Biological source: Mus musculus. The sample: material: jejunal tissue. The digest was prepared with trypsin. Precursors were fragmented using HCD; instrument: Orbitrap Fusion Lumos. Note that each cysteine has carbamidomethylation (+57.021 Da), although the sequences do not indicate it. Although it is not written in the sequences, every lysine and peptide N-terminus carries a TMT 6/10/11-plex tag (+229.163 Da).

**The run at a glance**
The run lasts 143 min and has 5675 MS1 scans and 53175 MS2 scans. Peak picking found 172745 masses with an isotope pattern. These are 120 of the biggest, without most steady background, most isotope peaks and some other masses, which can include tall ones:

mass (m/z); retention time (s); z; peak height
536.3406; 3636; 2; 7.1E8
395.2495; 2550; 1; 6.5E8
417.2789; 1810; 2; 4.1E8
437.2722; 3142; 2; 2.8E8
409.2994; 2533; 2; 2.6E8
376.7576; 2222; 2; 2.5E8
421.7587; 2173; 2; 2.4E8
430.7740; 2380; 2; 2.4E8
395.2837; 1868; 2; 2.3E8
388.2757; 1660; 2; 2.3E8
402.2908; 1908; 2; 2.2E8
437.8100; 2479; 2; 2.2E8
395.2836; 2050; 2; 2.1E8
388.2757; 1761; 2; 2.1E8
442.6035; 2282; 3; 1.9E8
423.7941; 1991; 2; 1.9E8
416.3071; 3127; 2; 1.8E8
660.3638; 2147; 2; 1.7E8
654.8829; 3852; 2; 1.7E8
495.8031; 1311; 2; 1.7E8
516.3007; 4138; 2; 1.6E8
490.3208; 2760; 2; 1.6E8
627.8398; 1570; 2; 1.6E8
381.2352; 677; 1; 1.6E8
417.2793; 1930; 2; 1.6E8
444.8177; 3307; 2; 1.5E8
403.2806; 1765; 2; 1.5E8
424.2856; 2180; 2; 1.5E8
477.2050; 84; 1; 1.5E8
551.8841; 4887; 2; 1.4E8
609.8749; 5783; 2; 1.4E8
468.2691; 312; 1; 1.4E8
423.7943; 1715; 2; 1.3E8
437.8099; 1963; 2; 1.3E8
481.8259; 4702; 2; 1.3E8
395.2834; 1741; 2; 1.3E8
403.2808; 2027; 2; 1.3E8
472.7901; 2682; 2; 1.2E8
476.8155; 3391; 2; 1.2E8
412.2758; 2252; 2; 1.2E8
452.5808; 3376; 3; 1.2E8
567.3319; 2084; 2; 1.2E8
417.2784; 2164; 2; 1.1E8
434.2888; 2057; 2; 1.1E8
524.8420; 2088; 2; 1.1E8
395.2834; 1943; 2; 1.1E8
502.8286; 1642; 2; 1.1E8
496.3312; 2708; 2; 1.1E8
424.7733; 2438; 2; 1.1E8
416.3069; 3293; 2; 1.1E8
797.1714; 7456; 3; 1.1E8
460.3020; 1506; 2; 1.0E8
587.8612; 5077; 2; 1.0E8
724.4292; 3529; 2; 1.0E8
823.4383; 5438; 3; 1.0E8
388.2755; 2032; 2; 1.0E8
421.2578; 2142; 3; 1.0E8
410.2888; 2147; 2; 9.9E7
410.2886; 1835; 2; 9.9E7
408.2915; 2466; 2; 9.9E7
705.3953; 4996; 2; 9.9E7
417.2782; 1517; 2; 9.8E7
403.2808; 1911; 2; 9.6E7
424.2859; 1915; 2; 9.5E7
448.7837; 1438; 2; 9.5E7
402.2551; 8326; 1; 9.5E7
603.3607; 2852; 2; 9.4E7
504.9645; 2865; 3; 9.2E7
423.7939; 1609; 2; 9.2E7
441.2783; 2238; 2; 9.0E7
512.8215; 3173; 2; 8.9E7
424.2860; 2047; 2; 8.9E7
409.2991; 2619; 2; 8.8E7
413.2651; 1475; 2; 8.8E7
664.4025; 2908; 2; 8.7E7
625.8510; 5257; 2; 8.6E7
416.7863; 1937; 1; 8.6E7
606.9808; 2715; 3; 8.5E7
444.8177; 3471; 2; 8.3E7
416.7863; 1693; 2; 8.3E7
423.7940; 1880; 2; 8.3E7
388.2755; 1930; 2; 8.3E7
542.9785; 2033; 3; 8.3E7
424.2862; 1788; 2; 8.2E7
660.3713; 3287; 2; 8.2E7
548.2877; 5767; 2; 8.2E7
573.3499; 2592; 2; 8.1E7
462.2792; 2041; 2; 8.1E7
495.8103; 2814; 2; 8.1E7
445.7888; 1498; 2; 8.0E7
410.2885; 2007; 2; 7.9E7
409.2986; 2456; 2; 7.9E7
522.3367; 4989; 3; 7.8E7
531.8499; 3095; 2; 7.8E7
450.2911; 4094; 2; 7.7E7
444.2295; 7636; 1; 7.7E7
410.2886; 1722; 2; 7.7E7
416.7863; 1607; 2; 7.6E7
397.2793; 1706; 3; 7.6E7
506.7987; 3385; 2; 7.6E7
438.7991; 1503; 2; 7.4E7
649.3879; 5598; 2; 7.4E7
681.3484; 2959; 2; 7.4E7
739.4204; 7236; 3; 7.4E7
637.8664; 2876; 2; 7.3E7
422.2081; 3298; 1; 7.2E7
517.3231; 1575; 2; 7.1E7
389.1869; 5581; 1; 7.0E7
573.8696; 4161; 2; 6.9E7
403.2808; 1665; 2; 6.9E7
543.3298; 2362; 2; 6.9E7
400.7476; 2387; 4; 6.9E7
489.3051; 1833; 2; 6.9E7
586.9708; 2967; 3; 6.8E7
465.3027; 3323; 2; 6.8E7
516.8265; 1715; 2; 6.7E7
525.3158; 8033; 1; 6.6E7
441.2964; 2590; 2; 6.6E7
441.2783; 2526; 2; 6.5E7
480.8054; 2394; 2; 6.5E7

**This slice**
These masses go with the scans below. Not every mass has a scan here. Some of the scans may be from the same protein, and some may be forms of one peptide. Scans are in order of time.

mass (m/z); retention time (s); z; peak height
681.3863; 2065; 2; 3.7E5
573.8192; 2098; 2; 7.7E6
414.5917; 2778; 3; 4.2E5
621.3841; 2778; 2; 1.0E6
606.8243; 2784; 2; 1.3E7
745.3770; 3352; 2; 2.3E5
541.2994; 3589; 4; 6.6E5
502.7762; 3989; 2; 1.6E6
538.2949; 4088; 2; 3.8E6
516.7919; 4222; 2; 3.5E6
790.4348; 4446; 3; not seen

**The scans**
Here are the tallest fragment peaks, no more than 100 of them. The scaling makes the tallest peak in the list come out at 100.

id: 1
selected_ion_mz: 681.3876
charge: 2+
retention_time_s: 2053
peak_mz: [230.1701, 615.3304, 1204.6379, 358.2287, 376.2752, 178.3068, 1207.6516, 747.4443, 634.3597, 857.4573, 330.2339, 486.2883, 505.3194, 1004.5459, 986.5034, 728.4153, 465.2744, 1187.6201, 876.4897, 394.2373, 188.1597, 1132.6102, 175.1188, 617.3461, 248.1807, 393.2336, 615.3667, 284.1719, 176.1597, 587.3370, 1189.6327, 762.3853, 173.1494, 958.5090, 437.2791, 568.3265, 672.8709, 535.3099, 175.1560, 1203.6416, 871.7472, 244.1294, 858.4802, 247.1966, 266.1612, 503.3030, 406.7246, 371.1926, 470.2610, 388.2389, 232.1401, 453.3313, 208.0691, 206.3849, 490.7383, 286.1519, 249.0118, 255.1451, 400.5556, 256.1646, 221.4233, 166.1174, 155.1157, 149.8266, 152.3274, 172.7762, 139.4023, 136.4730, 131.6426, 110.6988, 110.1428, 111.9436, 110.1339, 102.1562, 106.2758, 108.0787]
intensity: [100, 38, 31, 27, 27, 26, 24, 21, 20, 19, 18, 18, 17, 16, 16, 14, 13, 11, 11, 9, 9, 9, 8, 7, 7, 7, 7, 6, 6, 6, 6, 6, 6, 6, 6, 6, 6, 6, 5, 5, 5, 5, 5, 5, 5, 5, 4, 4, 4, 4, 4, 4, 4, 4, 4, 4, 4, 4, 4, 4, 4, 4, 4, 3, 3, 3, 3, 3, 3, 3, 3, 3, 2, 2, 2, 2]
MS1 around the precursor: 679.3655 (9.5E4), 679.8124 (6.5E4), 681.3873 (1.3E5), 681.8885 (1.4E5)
Top candidate: QQEIEEK
Match confidence: 0.50
Other contenders: QQELEEK (confidence 0.50)
From: Arginine and glutamate-rich protein 1 (Arglu1, Q3UL36) (or a close relative)
Matched peaks (top candidate):
* 376.2752 = y1
* 505.3194 = y2
* 634.3597 = y3
* 747.4443 = y4
* 876.4897 = y5
* 1004.5459 = y6
* 358.2287 = b1
* 486.2883 = b2
* 615.3304 = b3
* 728.4153 = b4
* 857.4573 = b5
* 986.5034 = b6
* 858.4802 = y5-H2O
* 330.2339 = a1
* 587.3370 = a3
* 958.5090 = a6
* 672.8709 = precursor-NH3++
* 371.1926 = QEI internal
* 230.1701 = cleaved tag

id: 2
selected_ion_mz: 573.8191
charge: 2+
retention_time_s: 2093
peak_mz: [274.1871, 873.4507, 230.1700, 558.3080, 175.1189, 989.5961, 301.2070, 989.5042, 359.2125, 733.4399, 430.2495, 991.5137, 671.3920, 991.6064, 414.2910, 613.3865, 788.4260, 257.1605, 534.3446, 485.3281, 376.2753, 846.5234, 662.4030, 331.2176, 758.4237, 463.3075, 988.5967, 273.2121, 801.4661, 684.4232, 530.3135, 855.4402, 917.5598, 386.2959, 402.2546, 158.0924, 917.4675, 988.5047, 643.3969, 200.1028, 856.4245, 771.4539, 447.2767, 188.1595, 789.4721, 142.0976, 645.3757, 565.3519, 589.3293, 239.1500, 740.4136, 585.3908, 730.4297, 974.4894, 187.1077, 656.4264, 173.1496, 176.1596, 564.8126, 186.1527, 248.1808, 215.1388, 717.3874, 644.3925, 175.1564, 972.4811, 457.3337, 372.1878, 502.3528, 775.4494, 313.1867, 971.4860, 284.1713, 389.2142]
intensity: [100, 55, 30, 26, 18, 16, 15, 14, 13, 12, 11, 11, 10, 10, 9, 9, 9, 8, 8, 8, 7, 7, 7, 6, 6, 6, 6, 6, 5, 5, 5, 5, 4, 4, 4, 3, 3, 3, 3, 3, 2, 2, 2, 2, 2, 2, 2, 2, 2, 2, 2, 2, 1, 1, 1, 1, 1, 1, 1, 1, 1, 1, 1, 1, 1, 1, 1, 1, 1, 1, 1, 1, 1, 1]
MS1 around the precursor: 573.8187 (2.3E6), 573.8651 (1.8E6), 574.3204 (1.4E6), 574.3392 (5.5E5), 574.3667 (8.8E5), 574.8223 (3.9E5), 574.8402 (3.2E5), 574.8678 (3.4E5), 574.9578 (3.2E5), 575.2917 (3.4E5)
Top candidate: EAQLSDVR
Match confidence: 0.99
From: Keratin, type I cytoskeletal 19 (Krt19, P19001) (or a close relative)
Matched peaks:
* 175.1189 = y1
* 274.1871 = y2
* 389.2142 = y3
* 589.3293 = y5
* 717.3874 = y6
* 788.4260 = y7
* 359.2125 = b1
* 430.2495 = b2
* 558.3080 = b3
* 671.3920 = b4
* 758.4237 = b5
* 873.4507 = b6
* 158.0924 = y1-NH3
* 257.1605 = y2-NH3
* 372.1878 = y3-NH3
* 740.4136 = b5-H2O
* 855.4402 = b6-H2O
* 856.4245 = b6-NH3
* 331.2176 = a1
* 402.2546 = a2
* 530.3135 = a3
* 643.3969 = a4
* 730.4297 = a5
* 564.8126 = precursor-H2O++
* 200.1028 = AQ internal
* 313.1867 = AQL internal
* 230.1700 = cleaved tag

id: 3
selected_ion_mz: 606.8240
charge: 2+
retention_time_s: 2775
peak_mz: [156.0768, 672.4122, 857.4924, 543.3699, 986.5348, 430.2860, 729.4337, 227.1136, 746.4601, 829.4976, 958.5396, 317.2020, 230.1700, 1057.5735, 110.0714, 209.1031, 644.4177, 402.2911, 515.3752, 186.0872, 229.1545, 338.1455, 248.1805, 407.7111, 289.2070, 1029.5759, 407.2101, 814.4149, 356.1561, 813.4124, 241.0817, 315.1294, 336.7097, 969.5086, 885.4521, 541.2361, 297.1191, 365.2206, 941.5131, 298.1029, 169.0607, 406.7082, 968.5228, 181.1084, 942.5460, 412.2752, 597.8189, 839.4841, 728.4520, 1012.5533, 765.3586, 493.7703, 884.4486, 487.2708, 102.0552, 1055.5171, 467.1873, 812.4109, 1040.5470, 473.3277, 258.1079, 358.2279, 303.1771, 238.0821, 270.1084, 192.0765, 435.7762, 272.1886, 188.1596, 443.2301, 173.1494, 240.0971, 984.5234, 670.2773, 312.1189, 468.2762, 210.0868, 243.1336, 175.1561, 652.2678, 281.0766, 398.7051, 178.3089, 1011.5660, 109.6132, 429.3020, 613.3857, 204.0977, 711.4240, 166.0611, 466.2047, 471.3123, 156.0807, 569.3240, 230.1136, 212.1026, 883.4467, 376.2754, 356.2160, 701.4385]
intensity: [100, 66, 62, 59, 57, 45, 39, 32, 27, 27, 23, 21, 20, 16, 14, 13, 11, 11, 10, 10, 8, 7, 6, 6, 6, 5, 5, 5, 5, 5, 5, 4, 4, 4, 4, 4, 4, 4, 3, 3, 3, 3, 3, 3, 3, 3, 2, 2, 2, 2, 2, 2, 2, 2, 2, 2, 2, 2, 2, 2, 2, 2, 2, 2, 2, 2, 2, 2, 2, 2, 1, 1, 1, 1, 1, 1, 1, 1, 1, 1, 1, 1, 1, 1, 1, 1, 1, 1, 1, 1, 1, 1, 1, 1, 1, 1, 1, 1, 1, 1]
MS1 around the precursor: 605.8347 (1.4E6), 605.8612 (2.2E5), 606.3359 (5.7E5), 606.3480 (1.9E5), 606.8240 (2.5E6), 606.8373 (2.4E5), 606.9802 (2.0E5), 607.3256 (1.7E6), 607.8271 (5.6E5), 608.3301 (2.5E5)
Top candidate: SLLEGQEAH
Match confidence: 0.99
From: Keratin, type I cytoskeletal 19 (Krt19, P19001) (or a close relative)
Matched peaks:
* 156.0768 = y1
* 227.1136 = y2
* 356.1561 = y3
* 541.2361 = y5
* 670.2773 = y6
* 317.2020 = b1
* 430.2860 = b2
* 543.3699 = b3
* 672.4122 = b4
* 729.4337 = b5
* 857.4924 = b6
* 986.5348 = b7
* 1057.5735 = b8
* 209.1031 = y2-H2O
* 338.1455 = y3-H2O
* 466.2047 = y4-H2O
* 467.1873 = y4-NH3
* 652.2678 = y6-H2O
* 765.3586 = y7-H2O
* 412.2752 = b2-H2O
* 711.4240 = b5-H2O
* 839.4841 = b6-H2O
* 968.5228 = b7-H2O
* 969.5086 = b7-NH3
* 1040.5470 = b8-NH3
* 289.2070 = a1
* 402.2911 = a2
* 515.3752 = a3
* 644.4177 = a4
* 701.4385 = a5
* 829.4976 = a6
* 958.5396 = a7
* 1029.5759 = a8
* 597.8189 = precursor-H2O++
* 186.0872 = GQ internal
* 230.1136 = QE-CO internal
* 240.0971 = QE-H2O internal
* 243.1336 = LE internal
* 258.1079 = QE internal
* 297.1191 = EGQ-H2O internal
* 315.1294 = EGQ internal
* 356.2160 = LLE internal
* 102.0552 = imm. E
* 110.0714 = imm. H
* 230.1700 = cleaved tag

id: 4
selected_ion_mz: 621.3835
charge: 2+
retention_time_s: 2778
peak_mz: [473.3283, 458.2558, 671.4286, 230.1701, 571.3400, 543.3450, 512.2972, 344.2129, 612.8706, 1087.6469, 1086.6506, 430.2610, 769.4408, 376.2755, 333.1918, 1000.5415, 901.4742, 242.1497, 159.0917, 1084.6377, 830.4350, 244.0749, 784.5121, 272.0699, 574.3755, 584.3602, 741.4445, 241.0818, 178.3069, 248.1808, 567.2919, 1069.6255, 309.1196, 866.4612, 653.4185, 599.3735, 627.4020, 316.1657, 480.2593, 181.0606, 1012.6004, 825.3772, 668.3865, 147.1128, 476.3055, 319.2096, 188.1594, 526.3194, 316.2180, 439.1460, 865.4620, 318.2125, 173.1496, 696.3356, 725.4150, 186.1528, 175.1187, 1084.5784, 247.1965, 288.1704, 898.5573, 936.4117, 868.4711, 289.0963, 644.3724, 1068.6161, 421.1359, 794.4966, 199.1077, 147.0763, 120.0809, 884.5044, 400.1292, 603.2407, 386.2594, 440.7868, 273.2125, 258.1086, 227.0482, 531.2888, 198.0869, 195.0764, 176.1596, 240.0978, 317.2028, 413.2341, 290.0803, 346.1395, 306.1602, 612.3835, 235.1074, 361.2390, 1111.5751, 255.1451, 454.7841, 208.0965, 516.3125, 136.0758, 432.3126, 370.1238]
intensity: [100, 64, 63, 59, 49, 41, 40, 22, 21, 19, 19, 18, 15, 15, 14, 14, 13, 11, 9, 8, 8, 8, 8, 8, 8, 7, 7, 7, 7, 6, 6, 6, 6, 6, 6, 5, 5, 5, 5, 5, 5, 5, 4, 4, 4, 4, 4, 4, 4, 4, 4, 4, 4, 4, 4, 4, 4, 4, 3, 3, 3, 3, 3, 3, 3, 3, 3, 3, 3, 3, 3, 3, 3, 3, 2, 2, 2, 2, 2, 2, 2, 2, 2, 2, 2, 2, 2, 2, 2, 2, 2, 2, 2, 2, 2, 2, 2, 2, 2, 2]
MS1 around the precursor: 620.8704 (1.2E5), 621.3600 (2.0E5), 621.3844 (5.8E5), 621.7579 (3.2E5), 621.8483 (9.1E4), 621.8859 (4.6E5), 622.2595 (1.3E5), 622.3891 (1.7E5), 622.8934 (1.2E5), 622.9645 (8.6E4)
Top candidate: NNLPTPK
Match confidence: 0.99
From: Keratin, type I cytoskeletal 19 (Krt19, P19001) (or a close relative)
Matched peaks:
* 376.2755 = y1
* 473.3283 = y2
* 574.3755 = y3
* 671.4286 = y4
* 784.5121 = y5
* 898.5573 = y6
* 344.2129 = b1
* 458.2558 = b2
* 571.3400 = b3
* 668.3865 = b4
* 769.4408 = b5
* 653.4185 = y4-H2O
* 316.2180 = a1
* 430.2610 = a2
* 543.3450 = a3
* 741.4445 = a5
* 612.3835 = precursor-H2O++
* 612.8706 = precursor-NH3++
* 199.1077 = PT internal
* 230.1701 = cleaved tag

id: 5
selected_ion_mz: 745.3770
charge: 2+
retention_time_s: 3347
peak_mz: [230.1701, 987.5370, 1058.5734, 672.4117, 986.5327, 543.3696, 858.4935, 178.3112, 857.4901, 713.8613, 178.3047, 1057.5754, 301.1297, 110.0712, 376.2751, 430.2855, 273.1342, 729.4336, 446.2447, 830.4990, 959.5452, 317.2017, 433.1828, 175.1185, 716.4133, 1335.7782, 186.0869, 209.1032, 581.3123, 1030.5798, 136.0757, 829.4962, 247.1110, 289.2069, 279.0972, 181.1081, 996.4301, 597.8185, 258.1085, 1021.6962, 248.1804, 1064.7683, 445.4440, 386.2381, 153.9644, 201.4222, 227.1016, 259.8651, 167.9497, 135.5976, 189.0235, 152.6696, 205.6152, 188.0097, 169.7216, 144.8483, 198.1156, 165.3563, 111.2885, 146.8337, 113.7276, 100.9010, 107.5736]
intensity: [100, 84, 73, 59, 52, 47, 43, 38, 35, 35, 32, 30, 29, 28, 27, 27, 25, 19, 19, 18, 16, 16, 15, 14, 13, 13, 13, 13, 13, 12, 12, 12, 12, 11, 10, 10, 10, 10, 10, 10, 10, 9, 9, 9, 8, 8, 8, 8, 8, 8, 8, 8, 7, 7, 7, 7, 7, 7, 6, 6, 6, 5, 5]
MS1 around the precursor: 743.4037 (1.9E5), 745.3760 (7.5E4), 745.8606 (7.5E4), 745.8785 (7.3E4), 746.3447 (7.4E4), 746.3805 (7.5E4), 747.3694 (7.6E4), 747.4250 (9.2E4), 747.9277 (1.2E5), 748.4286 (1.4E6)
Against scan 3, this peptide measures about 277.11 Da heavier. Shared peaks include scan 3's b1, b2, b3, b4, b5, b6, b7 and b8. Moved by the same mass: that scan's y1 to 433.1828 (y3 here).
Top candidate: SLLEGQEAHYN
Match confidence: 0.99
From: Keratin, type I cytoskeletal 19 (Krt19, P19001) (or a close relative)
Matched peaks:
* 433.1828 = y3
* 317.2017 = b1
* 430.2855 = b2
* 543.3696 = b3
* 672.4117 = b4
* 729.4336 = b5
* 857.4901 = b6
* 986.5327 = b7
* 1057.5754 = b8
* 597.8185 = b9++
* 279.0972 = y2-NH3
* 289.2069 = a1
* 829.4962 = a6
* 110.0712 = imm. H
* 136.0757 = imm. Y
* 230.1701 = cleaved tag

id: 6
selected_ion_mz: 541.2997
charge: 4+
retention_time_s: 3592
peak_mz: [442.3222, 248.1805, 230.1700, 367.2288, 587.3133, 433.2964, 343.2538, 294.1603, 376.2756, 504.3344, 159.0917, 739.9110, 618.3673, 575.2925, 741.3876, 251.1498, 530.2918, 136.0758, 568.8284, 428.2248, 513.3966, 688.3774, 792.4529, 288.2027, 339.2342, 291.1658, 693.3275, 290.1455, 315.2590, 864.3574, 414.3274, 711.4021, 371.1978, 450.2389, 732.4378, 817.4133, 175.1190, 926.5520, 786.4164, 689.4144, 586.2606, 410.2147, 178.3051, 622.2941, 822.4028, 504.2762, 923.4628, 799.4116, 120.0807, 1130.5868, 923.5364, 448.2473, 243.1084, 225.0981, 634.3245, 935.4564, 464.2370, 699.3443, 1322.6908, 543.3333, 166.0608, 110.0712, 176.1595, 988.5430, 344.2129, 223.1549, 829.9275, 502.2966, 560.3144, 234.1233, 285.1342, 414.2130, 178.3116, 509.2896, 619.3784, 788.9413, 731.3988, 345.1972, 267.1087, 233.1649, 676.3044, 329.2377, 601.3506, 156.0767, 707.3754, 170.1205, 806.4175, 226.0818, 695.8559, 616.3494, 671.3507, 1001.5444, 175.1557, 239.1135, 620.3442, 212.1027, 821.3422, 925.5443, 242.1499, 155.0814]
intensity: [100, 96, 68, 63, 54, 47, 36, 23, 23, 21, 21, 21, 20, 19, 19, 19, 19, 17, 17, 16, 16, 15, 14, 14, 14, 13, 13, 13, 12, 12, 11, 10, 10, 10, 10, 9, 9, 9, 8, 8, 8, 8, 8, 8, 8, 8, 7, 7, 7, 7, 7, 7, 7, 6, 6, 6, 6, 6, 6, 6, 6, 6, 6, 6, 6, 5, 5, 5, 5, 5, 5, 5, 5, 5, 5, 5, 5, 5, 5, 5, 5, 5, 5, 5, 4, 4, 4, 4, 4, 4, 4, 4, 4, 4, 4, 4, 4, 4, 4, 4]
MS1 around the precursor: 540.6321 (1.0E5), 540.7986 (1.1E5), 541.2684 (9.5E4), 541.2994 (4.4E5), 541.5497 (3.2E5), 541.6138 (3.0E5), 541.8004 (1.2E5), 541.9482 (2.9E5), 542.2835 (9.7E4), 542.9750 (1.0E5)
Top candidate: unknown

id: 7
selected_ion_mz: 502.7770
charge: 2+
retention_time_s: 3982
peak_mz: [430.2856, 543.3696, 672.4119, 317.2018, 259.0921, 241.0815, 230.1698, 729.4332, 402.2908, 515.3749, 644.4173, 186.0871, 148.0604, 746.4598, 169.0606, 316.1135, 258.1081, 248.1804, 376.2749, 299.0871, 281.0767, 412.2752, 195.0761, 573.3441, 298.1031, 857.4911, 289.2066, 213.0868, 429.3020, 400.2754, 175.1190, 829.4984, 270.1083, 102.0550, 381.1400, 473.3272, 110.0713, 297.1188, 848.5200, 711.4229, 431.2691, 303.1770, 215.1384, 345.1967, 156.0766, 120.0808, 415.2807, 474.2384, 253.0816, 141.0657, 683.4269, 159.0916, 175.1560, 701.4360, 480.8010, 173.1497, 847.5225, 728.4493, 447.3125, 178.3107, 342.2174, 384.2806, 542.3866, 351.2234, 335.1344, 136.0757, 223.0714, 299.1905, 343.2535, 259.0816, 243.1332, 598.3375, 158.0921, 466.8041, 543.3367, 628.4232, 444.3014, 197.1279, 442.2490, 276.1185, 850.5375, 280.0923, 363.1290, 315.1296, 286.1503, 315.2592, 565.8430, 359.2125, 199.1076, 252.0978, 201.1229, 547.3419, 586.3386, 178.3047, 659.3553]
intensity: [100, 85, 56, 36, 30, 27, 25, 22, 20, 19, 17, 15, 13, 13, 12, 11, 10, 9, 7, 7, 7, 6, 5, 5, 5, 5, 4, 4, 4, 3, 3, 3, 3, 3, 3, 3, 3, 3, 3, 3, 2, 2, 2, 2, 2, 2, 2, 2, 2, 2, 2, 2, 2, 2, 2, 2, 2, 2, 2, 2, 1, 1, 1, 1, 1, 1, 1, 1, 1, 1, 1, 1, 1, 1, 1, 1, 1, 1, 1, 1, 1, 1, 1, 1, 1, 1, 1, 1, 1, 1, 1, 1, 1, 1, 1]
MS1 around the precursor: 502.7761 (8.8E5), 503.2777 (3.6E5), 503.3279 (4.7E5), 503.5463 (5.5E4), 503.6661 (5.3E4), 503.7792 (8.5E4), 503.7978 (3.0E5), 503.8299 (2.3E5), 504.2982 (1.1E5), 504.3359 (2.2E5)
Against scan 3, this peptide measures about 208.09 Da lighter. Recurring here: scan 3's b1, b2, b3, b4, b5 and b6. Moved by the same mass: scan 3's y3 to 148.0604 (y1 here).
Top candidate: SLLEGQE
Match confidence: 0.99
From: Keratin, type I cytoskeletal 19 (Krt19, P19001) (or a close relative)
Matched peaks:
* 148.0604 = y1
* 276.1185 = y2
* 317.2018 = b1
* 430.2856 = b2
* 543.3696 = b3
* 672.4119 = b4
* 729.4332 = b5
* 857.4911 = b6
* 258.1081 = y2-H2O
* 259.0921 = y2-NH3
* 315.1296 = y3-H2O
* 316.1135 = y3-NH3
* 412.2752 = b2-H2O
* 711.4229 = b5-H2O
* 289.2066 = a1
* 402.2908 = a2
* 515.3749 = a3
* 644.4173 = a4
* 701.4360 = a5
* 829.4984 = a6
* 158.0921 = GQ-CO internal
* 186.0871 = GQ internal
* 215.1384 = LE-CO internal
* 243.1332 = LE internal
* 102.0550 = imm. E
* 230.1698 = cleaved tag

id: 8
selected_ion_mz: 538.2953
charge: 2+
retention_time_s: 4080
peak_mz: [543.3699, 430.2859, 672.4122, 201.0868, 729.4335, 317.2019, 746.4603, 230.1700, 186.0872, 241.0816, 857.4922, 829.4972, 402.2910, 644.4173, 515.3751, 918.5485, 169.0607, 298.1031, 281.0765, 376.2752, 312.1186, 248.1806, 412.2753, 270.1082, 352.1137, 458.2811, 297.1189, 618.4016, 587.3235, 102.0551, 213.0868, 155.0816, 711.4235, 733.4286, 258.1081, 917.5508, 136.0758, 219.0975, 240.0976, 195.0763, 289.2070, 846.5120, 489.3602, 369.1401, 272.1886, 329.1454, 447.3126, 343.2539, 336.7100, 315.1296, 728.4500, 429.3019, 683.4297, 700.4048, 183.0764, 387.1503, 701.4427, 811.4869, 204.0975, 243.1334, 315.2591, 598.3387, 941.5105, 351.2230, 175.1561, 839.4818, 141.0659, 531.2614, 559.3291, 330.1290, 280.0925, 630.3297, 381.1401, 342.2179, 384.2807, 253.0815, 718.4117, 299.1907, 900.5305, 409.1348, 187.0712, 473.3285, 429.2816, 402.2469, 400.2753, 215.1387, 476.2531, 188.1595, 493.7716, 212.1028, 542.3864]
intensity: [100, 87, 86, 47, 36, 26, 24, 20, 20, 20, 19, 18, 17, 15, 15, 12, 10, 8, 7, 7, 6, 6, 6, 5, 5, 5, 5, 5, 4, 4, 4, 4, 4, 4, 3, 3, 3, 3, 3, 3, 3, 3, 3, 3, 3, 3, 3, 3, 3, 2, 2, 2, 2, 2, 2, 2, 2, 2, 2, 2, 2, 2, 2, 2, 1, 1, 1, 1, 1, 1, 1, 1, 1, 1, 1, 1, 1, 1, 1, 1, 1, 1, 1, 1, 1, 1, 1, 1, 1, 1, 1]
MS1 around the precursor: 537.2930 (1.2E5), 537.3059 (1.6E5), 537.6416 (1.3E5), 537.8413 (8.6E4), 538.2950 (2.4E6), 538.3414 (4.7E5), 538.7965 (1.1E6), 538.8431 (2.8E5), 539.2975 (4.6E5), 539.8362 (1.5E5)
Compared with scan 7, the neutral mass is about 71.04 Da heavier. Recurring here: that scan's b1, b2, b3, b4, b5 and b6. Shifted by that mass: that scan's y1 to 219.0975 (y2 here).
Top candidate: SLLEGQEA
Match confidence: 0.99
From: Keratin, type I cytoskeletal 19 (Krt19, P19001) (or a close relative)
Matched peaks:
* 219.0975 = y2
* 317.2019 = b1
* 430.2859 = b2
* 543.3699 = b3
* 672.4122 = b4
* 729.4335 = b5
* 857.4922 = b6
* 201.0868 = y2-H2O
* 329.1454 = y3-H2O
* 330.1290 = y3-NH3
* 387.1503 = y4-NH3
* 412.2753 = b2-H2O
* 711.4235 = b5-H2O
* 839.4818 = b6-H2O
* 289.2070 = a1
* 402.2910 = a2
* 515.3751 = a3
* 644.4173 = a4
* 701.4427 = a5
* 829.4972 = a6
* 169.0607 = EG-H2O internal
* 186.0872 = GQ internal
* 187.0712 = EG internal
* 215.1387 = LE-CO internal
* 240.0976 = QE-H2O internal
* 243.1334 = LE internal
* 258.1081 = QE internal
* 297.1189 = EGQ-H2O internal
* 315.1296 = EGQ internal
* 102.0551 = imm. E
* 230.1700 = cleaved tag

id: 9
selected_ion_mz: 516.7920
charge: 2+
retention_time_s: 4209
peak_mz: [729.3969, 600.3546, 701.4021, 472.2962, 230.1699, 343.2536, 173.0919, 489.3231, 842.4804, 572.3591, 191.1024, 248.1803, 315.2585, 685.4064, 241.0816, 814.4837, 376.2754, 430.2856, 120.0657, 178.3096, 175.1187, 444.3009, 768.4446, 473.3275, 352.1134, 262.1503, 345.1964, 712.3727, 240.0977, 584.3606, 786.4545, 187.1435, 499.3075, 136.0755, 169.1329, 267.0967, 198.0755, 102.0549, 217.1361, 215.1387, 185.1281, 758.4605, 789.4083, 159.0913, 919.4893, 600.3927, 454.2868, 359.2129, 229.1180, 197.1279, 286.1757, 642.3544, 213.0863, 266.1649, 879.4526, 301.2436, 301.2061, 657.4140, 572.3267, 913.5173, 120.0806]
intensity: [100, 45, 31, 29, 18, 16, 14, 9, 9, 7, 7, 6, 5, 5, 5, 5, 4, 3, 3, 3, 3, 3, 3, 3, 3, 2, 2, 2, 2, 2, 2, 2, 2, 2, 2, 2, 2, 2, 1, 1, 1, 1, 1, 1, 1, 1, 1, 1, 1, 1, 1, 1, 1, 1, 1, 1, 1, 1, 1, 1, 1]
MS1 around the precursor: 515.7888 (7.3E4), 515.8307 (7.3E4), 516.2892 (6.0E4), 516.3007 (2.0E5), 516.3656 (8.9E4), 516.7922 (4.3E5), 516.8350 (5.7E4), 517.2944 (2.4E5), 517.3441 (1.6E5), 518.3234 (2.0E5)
Top candidate: LEQEIAT
Match confidence: 0.99
From: Keratin, type I cytoskeletal 19 (Krt19, P19001) (or a close relative)
Matched peaks:
* 120.0657 = y1
* 191.1024 = y2
* 343.2536 = b1
* 472.2962 = b2
* 600.3546 = b3
* 729.3969 = b4
* 842.4804 = b5
* 913.5173 = b6
* 102.0549 = y1-H2O
* 173.0919 = y2-H2O
* 286.1757 = y3-H2O
* 454.2868 = b2-H2O
* 712.3727 = b4-NH3
* 315.2585 = a1
* 444.3009 = a2
* 572.3591 = a3
* 701.4021 = a4
* 814.4837 = a5
* 185.1281 = IA internal
* 230.1699 = cleaved tag

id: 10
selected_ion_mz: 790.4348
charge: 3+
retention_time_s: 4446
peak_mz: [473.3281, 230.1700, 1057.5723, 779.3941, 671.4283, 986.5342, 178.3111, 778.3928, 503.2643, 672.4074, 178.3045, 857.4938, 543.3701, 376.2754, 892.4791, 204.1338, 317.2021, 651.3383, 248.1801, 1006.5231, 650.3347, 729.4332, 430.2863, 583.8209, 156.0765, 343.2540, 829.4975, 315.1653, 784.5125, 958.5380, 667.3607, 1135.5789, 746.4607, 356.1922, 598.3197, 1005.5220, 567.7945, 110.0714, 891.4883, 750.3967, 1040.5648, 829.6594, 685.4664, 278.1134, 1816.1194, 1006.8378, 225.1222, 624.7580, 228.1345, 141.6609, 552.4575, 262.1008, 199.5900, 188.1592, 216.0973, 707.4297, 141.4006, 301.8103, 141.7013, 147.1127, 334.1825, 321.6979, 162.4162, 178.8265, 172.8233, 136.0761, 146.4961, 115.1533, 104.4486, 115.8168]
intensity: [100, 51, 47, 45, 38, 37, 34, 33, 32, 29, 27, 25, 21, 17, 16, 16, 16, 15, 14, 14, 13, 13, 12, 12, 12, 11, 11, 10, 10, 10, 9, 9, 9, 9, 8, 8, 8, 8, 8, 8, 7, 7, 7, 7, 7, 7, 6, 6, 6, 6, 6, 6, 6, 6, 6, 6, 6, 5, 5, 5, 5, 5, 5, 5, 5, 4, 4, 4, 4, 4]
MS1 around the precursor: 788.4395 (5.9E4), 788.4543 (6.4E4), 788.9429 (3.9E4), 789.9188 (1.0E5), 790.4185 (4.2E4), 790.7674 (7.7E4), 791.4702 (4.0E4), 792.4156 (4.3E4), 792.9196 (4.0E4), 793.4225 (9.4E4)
Against scan 5, the neutral mass is about 879.54 Da heavier. The peaks in common include that scan's b1, b2, b3, b4, b5, b6, b7 and b8.
Top candidate: SLLEGQEAHYNNLPTPK
Match confidence: 0.99
From: Keratin, type I cytoskeletal 19 (Krt19, P19001) (or a close relative)
Matched peaks:
* 376.2754 = y1
* 473.3281 = y2
* 671.4283 = y4
* 784.5125 = y5
* 317.2021 = b1
* 430.2863 = b2
* 543.3701 = b3
* 672.4074 = b4
* 729.4332 = b5
* 857.4938 = b6
* 986.5342 = b7
* 1057.5723 = b8
* 829.4975 = a6
* 958.5380 = a7
* 110.0714 = imm. H
* 136.0761 = imm. Y
* 230.1700 = cleaved tag

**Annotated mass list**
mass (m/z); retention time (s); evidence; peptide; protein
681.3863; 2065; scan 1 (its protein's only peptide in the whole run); QQEIEEK (I or L uncertain); Arglu1 (or a close relative) (rests on one peptide)
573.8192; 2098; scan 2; EAQLSDVR; Krt19 (or a close relative)
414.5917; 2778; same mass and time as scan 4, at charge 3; NNLPTPK; Krt19 (or a close relative)
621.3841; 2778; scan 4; NNLPTPK; Krt19 (or a close relative)
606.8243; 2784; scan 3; SLLEGQEAH; Krt19 (or a close relative)
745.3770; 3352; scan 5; SLLEGQEAHYN; Krt19 (or a close relative)
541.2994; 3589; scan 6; no label; -
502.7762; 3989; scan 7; SLLEGQE; Krt19 (or a close relative)
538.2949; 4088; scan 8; SLLEGQEA; Krt19 (or a close relative)
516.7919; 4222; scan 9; LEQEIAT; Krt19 (or a close relative)
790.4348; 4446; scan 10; SLLEGQEAHYNNLPTPK; Krt19 (or a close relative)

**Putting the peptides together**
- Scans 2, 3, 4, 5, 7, 8, 9 and 10: 8 peptides of Keratin, type I cytoskeletal 19 (Krt19, P19001). These scans cover residues 349-356, 376-382 and 385-401 of its 403 residues. 1 of the peptides could also come from a close relative.